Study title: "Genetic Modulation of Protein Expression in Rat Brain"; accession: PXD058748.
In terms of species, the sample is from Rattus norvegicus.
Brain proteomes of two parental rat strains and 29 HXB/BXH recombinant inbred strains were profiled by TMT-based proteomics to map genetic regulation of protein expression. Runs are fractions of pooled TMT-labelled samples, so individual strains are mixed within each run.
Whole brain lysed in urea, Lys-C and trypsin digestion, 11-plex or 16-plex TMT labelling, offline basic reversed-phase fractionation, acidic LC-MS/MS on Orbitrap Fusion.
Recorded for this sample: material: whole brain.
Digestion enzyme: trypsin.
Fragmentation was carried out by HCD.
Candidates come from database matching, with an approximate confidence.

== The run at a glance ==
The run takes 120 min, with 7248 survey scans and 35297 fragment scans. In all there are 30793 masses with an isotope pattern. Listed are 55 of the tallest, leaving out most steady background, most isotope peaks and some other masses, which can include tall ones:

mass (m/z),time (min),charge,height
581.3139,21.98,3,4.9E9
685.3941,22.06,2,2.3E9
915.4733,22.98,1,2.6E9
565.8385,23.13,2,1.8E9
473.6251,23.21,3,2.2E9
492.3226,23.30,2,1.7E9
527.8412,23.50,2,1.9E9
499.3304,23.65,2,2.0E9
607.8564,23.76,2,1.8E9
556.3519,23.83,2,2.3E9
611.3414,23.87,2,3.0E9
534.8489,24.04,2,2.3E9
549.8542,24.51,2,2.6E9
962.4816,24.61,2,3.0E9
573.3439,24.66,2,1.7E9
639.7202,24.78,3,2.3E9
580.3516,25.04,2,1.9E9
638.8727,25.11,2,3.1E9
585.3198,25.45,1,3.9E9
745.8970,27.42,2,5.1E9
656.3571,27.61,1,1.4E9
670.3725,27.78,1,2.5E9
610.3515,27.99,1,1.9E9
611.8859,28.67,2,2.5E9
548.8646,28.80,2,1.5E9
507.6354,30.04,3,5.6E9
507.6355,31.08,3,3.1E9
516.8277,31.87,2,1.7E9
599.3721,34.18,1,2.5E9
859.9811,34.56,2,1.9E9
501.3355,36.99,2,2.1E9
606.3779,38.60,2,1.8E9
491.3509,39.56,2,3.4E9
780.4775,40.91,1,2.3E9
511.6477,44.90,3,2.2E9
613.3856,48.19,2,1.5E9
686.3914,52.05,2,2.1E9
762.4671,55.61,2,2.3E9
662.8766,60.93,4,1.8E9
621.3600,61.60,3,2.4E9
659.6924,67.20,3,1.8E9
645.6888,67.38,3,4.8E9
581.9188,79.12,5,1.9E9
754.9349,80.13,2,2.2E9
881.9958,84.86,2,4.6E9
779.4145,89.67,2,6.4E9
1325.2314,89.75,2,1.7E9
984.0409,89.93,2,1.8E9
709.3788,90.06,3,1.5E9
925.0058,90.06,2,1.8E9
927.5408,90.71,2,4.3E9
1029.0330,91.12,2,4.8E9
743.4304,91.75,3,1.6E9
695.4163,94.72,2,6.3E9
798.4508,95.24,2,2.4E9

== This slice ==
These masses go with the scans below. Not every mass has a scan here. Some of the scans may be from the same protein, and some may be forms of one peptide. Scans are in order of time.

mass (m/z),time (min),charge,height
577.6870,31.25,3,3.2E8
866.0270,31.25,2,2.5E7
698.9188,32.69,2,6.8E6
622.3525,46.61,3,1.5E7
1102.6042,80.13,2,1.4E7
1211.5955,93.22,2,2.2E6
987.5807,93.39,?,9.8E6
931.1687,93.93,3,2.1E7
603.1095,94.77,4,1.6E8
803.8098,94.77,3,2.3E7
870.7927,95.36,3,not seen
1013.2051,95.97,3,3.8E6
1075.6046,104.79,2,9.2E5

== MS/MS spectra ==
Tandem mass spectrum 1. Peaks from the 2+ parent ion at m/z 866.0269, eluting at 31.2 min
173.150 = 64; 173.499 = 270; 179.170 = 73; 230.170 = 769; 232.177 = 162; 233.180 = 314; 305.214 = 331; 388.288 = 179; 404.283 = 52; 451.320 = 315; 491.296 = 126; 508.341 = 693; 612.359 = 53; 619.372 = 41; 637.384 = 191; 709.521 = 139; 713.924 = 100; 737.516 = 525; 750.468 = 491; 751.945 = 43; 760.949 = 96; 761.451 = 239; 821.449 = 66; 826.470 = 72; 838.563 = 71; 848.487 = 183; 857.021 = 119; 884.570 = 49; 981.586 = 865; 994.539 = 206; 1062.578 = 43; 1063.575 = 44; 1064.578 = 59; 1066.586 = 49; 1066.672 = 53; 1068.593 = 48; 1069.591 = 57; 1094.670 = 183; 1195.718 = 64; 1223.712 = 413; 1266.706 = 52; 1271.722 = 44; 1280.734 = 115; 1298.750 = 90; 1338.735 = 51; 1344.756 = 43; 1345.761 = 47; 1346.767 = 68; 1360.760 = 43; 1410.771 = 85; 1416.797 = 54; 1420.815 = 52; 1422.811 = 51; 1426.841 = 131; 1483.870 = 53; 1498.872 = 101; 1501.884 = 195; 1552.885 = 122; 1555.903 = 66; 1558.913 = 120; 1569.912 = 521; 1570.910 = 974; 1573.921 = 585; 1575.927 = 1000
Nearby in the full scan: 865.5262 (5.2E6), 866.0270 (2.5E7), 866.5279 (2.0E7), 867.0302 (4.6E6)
Match: [+304.2071]-K[+304.2071]EDLEGK[+304.2071] [0.90]
Source protein: Heat shock protein 105 kDa (Hsph1, Q66HA8)
Labelled peaks:
305.214	tag ion
451.320	y(1)
508.341	y(2)
612.359	b(5)++
619.372	y(3)-H2O
637.384	y(3)
709.521	a(1)
737.516	b(1)
750.468	y(4)
838.563	a(2)
857.021	precursor-H2O++
981.586	b(3)
994.539	y(6)
1066.672	a(4)
1094.670	b(4)
1195.718	a(5)
1223.712	b(5)
1280.734	b(6)

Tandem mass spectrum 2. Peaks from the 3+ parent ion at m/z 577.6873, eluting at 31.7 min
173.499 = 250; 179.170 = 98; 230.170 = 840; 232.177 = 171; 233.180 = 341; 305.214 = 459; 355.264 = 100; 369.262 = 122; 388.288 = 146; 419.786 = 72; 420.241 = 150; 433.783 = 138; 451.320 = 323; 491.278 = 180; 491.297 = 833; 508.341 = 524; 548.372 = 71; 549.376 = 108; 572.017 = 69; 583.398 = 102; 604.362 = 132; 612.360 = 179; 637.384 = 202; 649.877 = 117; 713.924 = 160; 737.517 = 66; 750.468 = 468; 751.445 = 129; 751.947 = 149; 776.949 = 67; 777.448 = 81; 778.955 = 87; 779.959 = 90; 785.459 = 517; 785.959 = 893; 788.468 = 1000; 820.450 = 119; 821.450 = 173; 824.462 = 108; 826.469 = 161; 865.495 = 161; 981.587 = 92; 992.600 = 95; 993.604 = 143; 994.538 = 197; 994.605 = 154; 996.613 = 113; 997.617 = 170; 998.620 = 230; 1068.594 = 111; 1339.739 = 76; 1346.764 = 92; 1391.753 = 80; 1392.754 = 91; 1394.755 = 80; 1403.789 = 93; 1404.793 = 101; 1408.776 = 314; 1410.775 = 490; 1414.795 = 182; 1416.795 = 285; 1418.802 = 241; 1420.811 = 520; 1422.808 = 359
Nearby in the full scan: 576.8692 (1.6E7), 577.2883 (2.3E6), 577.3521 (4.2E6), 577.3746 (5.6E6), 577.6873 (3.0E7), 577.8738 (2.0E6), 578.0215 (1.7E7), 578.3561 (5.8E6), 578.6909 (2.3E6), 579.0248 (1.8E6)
The same neutral mass as scan 1, in a different charge state and at about the same time. The peaks in common include scan 1's b(1), b(3), b(5)++, y(1), y(2), y(3), y(4) and y(6).
Match: [+304.2071]-K[+304.2071]EDLEGK[+304.2071] [0.99]
Source protein: Heat shock protein 105 kDa (Hsph1, Q66HA8)
Labelled peaks:
305.214	tag ion
369.262	b(1)++
433.783	b(2)++
451.320	y(1)
491.297	b(3)++
508.341	y(2)
572.017	precursor-NH3+++
612.360	b(5)++
637.384	y(3)
737.517	b(1)
750.468	y(4)
865.495	y(5)
981.587	b(3)
994.538	y(6)

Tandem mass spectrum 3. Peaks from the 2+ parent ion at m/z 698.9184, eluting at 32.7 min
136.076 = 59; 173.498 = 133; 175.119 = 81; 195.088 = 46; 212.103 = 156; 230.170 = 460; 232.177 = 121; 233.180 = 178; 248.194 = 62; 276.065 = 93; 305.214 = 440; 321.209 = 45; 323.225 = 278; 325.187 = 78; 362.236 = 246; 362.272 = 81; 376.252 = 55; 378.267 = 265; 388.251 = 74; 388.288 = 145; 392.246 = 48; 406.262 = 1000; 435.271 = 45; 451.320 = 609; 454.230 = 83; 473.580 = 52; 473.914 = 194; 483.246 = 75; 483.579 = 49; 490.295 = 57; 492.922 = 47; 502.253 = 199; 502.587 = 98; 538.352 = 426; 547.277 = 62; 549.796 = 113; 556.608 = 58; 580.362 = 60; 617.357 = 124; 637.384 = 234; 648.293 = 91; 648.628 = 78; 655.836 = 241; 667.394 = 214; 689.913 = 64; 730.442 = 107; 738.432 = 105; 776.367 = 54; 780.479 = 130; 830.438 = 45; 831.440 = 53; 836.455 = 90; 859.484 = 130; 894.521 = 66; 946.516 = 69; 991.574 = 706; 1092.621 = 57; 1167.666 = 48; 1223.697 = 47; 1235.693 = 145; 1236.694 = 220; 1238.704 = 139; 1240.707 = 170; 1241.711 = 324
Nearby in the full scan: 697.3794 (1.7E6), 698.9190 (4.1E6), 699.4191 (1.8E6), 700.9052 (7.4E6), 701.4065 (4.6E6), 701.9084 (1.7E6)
Match: [+304.2071]-TPNLESK[+304.2071] [0.99]
Source protein: DOP1 leucine zipper like protein B (Dop1b, A0ABK0LFK5)
Labelled peaks:
305.214	tag ion
325.187	internal-PNL
378.267	a(1)
406.262	b(1)
451.320	y(1)
454.230	internal-PNLE
538.352	y(2)
617.357	b(3)
667.394	y(3)
689.913	precursor-H2O++
730.442	b(4)
780.479	y(4)
859.484	b(5)
894.521	y(5)
946.516	b(6)
991.574	y(6)

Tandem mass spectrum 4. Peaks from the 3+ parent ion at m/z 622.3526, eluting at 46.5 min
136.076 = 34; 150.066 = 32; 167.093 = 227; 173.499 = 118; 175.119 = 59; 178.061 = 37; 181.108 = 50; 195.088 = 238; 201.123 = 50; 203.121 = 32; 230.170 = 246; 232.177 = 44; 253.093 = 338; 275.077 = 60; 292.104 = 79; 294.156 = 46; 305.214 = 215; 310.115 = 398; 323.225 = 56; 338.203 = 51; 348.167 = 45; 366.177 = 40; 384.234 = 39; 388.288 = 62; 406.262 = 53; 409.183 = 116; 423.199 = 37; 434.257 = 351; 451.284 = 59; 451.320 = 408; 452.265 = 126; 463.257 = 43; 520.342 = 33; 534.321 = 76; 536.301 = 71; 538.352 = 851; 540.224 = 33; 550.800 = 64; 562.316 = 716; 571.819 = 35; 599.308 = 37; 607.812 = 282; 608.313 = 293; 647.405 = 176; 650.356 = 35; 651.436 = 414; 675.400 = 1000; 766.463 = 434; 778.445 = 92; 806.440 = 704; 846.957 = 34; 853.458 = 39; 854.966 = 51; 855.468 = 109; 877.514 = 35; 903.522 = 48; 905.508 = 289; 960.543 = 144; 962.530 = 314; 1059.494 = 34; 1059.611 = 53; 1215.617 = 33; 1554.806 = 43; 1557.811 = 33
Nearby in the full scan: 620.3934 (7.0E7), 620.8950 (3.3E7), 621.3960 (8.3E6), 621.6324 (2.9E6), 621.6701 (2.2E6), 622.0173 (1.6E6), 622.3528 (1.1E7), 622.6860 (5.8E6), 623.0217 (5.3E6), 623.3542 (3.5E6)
Match: [+304.2071]-EQLMVGHDISK[+304.2071] [0.99]
Source protein: Secretagogin (Scgn, F1LN07)
Labelled peaks:
167.093	internal-GH-CO
195.088	internal-GH
201.123	internal-IS
253.093	internal-HD
294.156	internal-VGH
305.214	tag ion
310.115	internal-GHD
366.177	internal-HDI
406.262	a(1)
409.183	internal-VGHD
423.199	internal-GHDI
434.257	b(1)
451.320	y(1)
452.265	y(5)++
520.342	y(2)-H2O
534.321	a(2)
538.352	y(2)
562.316	b(2)
607.812	b(8)++
608.313	b(8)++ M+1
647.405	a(3)
651.436	y(3)
675.400	b(3)
766.463	y(4)
778.445	a(4)
806.440	b(4)
877.514	a(5)
903.522	y(5)
905.508	b(5)
960.543	y(6)
962.530	b(6)
1059.611	y(7)

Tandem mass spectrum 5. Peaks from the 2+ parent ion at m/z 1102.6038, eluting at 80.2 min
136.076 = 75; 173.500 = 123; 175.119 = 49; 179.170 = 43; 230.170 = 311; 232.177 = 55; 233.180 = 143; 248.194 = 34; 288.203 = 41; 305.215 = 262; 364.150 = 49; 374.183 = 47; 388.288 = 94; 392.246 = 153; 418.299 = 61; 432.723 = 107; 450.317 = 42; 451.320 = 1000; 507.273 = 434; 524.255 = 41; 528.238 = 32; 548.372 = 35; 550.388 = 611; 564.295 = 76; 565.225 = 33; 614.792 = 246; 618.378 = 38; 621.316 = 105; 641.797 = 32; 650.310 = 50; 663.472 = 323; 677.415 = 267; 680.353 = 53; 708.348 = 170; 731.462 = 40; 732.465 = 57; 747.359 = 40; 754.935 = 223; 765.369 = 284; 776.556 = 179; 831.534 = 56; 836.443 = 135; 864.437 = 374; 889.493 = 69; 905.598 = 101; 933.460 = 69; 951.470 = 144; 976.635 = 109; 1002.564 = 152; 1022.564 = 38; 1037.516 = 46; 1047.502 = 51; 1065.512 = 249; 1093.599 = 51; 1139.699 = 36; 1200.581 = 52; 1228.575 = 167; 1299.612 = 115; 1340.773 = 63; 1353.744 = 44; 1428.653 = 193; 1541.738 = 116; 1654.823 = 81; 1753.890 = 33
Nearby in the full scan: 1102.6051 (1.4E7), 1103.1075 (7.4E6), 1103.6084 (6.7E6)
Match: [+304.2071]-SDGGSGVSNYAELIVK[+304.2071] [0.99]
Source protein: protein-tyrosine-phosphatase (Ptprt, A0ABK0M3K7)
Labelled peaks:
136.076	imm(Y)
305.215	tag ion
364.150	internal-YAE
392.246	b(1)
451.320	y(1)
507.273	b(2)
550.388	y(2)
564.295	b(3)
621.316	b(4)
663.472	y(3)
680.353	a(5)
708.348	b(5)
747.359	b(6)-H2O
765.369	b(6)
776.556	y(4)
836.443	a(7)
864.437	b(7)
905.598	y(5)
933.460	b(8)-H2O
951.470	b(8)
976.635	y(6)
1037.516	a(9)
1047.502	b(9)-H2O
1065.512	b(9)
1093.599	precursor-H2O++
1139.699	y(7)
1200.581	a(10)
1228.575	b(10)
1299.612	b(11)
1340.773	y(9)
1428.653	b(12)
1541.738	b(13)
1654.823	b(14)
1753.890	b(15)

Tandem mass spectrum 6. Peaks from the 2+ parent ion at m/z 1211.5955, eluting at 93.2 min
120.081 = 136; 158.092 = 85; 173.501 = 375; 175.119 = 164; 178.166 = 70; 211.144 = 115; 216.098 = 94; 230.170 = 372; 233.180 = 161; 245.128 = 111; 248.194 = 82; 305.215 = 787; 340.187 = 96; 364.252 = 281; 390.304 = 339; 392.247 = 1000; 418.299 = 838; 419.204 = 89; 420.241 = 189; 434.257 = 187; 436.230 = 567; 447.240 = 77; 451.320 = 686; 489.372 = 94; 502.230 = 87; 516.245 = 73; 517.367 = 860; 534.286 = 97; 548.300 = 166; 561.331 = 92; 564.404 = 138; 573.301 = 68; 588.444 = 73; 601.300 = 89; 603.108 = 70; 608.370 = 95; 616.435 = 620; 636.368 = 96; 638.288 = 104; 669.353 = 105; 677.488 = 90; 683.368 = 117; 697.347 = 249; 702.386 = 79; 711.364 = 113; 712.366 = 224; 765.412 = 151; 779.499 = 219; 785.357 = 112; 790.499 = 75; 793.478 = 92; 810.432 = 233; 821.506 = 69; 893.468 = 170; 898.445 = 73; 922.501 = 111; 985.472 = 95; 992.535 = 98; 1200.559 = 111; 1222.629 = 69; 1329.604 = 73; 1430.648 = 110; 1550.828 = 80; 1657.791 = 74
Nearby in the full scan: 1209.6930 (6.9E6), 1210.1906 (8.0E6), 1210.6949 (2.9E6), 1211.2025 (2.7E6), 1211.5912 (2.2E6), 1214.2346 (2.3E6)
Match: [+304.2071]-SPFEGAVTESQSLFSDNFR [0.99]
Source protein: CCR4-NOT transcription complex, subunit 4 (Cnot4, A0ABZ3NNF0)
Labelled peaks:
120.081	imm(F)
158.092	y(1)-NH3
175.119	y(1)
305.215	tag ion
364.252	a(1)
392.247	b(1)
419.204	y(3)-NH3
436.230	y(3)
502.230	internal-PFEGA
601.300	internal-PFEGAV
608.370	a(3)
636.368	b(3)
638.288	y(5)
765.412	b(4)
785.357	y(6)
893.468	b(6)
898.445	y(7)
985.472	y(8)
992.535	b(7)
1200.559	y(10)
1222.629	b(9)
1329.604	y(11)
1430.648	y(12)
1657.791	y(15)

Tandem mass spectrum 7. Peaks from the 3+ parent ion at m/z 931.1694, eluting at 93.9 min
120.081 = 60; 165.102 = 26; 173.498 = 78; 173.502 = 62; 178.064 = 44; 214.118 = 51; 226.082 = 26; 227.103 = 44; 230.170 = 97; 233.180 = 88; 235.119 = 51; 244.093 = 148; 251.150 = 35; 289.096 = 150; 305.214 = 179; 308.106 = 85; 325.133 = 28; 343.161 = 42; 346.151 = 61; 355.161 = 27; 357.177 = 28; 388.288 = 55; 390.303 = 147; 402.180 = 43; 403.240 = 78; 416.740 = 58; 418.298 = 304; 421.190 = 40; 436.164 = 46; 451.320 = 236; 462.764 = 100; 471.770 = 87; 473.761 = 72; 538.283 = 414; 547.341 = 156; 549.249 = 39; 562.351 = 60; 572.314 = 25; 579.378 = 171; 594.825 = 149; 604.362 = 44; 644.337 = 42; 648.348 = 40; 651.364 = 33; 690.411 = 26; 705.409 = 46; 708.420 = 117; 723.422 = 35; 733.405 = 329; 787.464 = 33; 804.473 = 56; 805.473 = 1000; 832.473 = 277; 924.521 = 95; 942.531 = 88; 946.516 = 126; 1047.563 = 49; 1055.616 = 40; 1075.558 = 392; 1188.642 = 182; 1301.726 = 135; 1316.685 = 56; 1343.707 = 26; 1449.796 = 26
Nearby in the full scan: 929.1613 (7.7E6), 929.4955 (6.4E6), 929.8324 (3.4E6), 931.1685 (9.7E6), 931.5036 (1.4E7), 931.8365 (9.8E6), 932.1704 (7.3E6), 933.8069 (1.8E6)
Match: [+304.2071]-IEGEVNEILFC[+57.0215]QLHPEQK[+304.2071] [0.99]
Source protein: eEF1A lysine and N-terminal methyltransferase (Mettl13, A0A8I5ZV13)
Labelled peaks:
120.081	imm(F)
214.118	internal-VN
226.082	internal-NE-H2O
227.103	internal-PE
235.119	internal-HP
244.093	internal-NE
251.150	internal-LH
289.096	internal-C[+57.0215]Q
305.214	tag ion
308.106	internal-FC[+57.0215]
343.161	internal-EVN
355.161	internal-PEQ
357.177	internal-NEI
390.303	a(1)
402.180	internal-C[+57.0215]QL
403.240	y(4)++
418.298	b(1)
421.190	internal-LFC[+57.0215]
436.164	internal-FC[+57.0215]Q
451.320	y(1)
462.764	y(5)-H2O++
471.770	y(5)++
547.341	b(2)
549.249	internal-LFC[+57.0215]Q
562.351	y(2)-NH3
579.378	y(2)
604.362	b(3)
690.411	y(3)-H2O
705.409	a(4)
708.420	y(3)
733.405	b(4)
787.464	y(4)-H2O
804.473	a(5)
805.473	y(4)
832.473	b(5)
924.521	y(5)-H2O
942.531	y(5)
946.516	b(6)
1047.563	a(7)
1055.616	y(6)
1075.558	b(7)
1188.642	b(8)
1301.726	b(9)
1343.707	y(8)

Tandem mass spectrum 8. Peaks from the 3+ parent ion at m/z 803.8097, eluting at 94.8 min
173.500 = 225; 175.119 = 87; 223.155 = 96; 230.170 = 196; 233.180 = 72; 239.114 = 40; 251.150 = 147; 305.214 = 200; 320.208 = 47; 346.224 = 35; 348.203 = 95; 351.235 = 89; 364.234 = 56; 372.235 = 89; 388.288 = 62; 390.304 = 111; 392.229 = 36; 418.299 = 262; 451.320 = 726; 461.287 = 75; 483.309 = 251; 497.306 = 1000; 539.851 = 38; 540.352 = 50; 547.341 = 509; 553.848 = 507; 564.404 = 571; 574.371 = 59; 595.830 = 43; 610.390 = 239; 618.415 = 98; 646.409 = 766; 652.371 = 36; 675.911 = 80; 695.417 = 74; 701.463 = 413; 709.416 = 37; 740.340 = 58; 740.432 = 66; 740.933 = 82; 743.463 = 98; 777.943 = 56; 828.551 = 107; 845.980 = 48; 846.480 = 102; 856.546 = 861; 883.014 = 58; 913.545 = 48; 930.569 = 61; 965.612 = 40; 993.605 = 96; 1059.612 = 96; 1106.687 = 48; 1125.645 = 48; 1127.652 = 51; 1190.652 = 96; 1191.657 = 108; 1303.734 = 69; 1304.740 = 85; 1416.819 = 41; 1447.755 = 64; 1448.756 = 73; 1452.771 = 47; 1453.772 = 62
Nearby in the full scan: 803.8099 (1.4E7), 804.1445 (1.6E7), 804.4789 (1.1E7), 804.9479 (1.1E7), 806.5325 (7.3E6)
Match: [+304.2071]-IEVPLHLLMEQTHLK[+304.2071] [0.99]
Source protein: Heat shock protein 105 kDa (Hsph1, Q66HA8)
Labelled peaks:
223.155	internal-LH-CO
239.114	internal-TH
251.150	internal-LH
305.214	tag ion
348.203	internal-PLH
351.235	y(3)++
364.234	internal-LHL
390.304	a(1)
418.299	b(1)
451.320	y(1)
461.287	internal-PLHL
497.306	b(6)++
547.341	b(2)
553.848	b(7)++
564.404	y(2)
574.371	internal-PLHLL
595.830	y(7)++
610.390	b(8)++
618.415	a(3)
646.409	b(3)
652.371	y(8)++
675.911	b(9)++
701.463	y(3)
740.432	b(10)++
740.933	b(10)++ M+1
743.463	b(4)
828.551	a(5)
845.980	b(12)-H2O++
856.546	b(5)
913.545	y(5)-NH3
930.569	y(5)
965.612	a(6)
993.605	b(6)
1059.612	y(6)
1106.687	b(7)
1190.652	y(7)
1191.657	y(7) M+1
1303.734	y(8)
1304.740	y(8) M+1
1416.819	y(9)

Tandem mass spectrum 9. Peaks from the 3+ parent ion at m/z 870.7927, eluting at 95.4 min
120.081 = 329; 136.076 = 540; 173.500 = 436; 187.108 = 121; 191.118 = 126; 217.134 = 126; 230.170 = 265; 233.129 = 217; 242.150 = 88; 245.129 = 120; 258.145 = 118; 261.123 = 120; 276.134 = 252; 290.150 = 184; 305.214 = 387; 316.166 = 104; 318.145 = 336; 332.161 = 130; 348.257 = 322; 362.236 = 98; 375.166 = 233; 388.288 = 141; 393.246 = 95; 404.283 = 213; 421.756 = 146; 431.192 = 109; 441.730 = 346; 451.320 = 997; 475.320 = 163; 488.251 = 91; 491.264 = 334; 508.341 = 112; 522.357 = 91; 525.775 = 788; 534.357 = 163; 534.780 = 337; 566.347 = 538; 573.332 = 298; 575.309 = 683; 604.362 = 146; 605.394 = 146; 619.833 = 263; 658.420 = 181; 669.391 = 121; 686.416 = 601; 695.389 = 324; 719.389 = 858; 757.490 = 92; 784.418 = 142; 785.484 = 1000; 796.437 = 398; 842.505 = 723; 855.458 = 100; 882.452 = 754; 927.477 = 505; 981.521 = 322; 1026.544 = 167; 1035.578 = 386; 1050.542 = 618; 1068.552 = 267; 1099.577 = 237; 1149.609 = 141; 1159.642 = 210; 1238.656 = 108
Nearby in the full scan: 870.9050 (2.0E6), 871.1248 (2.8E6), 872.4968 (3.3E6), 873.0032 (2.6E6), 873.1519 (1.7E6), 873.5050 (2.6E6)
Match: [+304.2071]-VAEDYVSVAAFQVMTEDK[+304.2071] [0.99]
Source protein: Ras-related protein Rab-24 (Rab24, A6KAU5)
Labelled peaks:
120.081	imm(F)
136.076	imm(Y)
242.150	internal-VAA
258.145	internal-SVA
290.150	internal-AAF
305.214	tag ion
404.283	b(1)
451.320	y(1)
475.320	b(2)
566.347	y(2)
604.362	b(3)
695.389	y(3)
719.389	b(4)
796.437	y(4)
882.452	b(5)
927.477	y(5)
981.521	b(6)
1026.544	y(6)
1050.542	b(7)-H2O
1068.552	b(7)
1149.609	b(8)-H2O
1238.656	b(9)

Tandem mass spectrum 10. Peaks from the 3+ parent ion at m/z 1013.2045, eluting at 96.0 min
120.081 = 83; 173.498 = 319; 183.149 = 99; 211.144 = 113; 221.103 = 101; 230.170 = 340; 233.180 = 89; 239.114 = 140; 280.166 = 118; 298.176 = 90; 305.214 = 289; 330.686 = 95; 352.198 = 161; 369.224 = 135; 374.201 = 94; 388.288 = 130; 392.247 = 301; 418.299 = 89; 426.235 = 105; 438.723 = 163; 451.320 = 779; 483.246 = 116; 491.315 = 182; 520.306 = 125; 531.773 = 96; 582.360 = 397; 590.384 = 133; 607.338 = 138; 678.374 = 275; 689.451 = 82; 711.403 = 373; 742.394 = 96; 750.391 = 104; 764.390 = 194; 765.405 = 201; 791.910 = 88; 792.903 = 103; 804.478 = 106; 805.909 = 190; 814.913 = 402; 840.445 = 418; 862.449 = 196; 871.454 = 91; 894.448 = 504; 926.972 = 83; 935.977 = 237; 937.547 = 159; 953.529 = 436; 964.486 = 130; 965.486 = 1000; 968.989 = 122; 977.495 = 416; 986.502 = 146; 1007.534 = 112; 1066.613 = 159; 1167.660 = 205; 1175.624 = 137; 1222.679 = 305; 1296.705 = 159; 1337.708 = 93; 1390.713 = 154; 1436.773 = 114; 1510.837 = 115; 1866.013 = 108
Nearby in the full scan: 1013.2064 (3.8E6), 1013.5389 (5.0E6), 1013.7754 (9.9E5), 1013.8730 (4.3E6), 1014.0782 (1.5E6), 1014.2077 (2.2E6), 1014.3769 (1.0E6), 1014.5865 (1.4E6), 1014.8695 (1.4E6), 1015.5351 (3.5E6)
Match: [+304.2071]-SQSASEAPLSQHTLETLLEEMK[+304.2071] [0.99]
Source protein: Coronin (Coro6, A6HGX6)
Labelled peaks:
183.149	internal-PL-CO
211.144	internal-PL
221.103	internal-HT-H2O
239.114	internal-HT
280.166	internal-PLS-H2O
298.176	internal-PLS
305.214	tag ion
352.198	internal-HTL
392.247	b(1)
426.235	internal-PLSQ
451.320	y(1)
520.306	b(2)
582.360	y(2)
607.338	b(3)
678.374	b(4)
711.403	y(3)
764.390	b(12)++
765.405	b(5)
805.909	b(13)-H2O++
814.913	b(13)++
840.445	y(4)
862.449	b(14)-H2O++
871.454	b(14)++
894.448	b(6)
926.972	b(15)-H2O++
935.977	b(15)++
953.529	y(5)
965.486	b(7)
977.495	b(16)-H2O++
986.502	b(16)++
1007.534	precursor-NH3+++
1066.613	y(6)
1167.660	y(7)
1175.624	b(9)
1296.705	y(8)
1390.713	b(11)
1510.837	y(10)

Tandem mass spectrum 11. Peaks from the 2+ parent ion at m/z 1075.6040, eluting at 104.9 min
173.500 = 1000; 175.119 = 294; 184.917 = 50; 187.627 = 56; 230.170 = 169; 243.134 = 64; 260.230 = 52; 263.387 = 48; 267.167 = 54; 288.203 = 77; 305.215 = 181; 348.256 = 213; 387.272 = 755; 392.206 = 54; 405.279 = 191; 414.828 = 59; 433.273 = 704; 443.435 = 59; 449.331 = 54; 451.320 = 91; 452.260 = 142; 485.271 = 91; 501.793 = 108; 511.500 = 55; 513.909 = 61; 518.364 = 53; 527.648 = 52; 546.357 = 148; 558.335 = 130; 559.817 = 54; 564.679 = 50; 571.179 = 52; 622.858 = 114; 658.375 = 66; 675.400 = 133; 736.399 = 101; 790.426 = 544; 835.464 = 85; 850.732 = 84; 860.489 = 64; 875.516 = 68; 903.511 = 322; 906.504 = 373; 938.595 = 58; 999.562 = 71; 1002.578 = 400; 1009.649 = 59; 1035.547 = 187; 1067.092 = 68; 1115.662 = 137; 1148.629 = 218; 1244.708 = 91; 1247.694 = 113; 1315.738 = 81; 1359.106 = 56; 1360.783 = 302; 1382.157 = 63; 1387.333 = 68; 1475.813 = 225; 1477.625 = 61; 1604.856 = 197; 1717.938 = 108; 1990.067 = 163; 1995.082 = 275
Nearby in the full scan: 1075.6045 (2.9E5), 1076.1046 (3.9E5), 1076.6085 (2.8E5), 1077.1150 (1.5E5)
Match: [+304.2071]-QLEDLVIEAVYADVLR [0.99]
Source protein: COP9 signalosome subunit 7A (Cops7a, G3V8Z9)
Labelled peaks:
175.119	y(1)
243.134	internal-LE
288.203	y(2)
305.215	tag ion
387.272	y(3)
405.279	a(1)
433.273	b(1)
485.271	y(4)-NH3
518.364	a(2)
546.357	b(2)
658.375	b(3)-NH3
675.400	b(3)
736.399	y(6)
790.426	b(4)
835.464	y(7)
875.516	a(5)
903.511	b(5)
906.504	y(8)
1002.578	b(6)
1035.547	y(9)
1067.092	precursor-NH3++
1115.662	b(7)
1148.629	y(10)
1244.708	b(8)
1247.694	y(11)
1315.738	b(9)
1360.783	y(12)
1475.813	y(13)
1604.856	y(14)
1717.938	y(15)

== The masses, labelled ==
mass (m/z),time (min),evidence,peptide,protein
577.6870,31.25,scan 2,[+304.2071]-K[+304.2071]EDLEGK[+304.2071],Hsph1
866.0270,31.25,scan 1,[+304.2071]-K[+304.2071]EDLEGK[+304.2071],Hsph1
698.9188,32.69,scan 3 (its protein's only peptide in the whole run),[+304.2071]-TPNLESK[+304.2071],Dop1b (rests on one peptide)
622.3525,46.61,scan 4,[+304.2071]-EQLMVGHDISK[+304.2071],Scgn
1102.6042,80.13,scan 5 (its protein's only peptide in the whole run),[+304.2071]-SDGGSGVSNYAELIVK[+304.2071],Ptprt (rests on one peptide)
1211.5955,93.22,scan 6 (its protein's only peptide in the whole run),[+304.2071]-SPFEGAVTESQSLFSDNFR,Cnot4 (rests on one peptide)
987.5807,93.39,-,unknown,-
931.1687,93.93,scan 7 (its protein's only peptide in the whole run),[+304.2071]-IEGEVNEILFC[+57.0215]QLHPEQK[+304.2071],Mettl13 (rests on one peptide)
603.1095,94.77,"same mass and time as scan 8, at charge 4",[+304.2071]-IEVPLHLLMEQTHLK[+304.2071],Hsph1
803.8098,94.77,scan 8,[+304.2071]-IEVPLHLLMEQTHLK[+304.2071],Hsph1
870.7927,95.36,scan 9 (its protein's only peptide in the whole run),[+304.2071]-VAEDYVSVAAFQVMTEDK[+304.2071],Rab24 (rests on one peptide)
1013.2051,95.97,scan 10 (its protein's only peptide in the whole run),[+304.2071]-SQSASEAPLSQHTLETLLEEMK[+304.2071],Coro6 (rests on one peptide)
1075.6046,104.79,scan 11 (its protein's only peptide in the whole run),[+304.2071]-QLEDLVIEAVYADVLR,Cops7a (rests on one peptide)

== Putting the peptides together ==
- Scans 1, 2 and 8: 2 peptides of Heat shock protein 105 kDa (Hsph1, Q66HA8). These scans cover residues 317-331 and 825-831 of its 858 residues.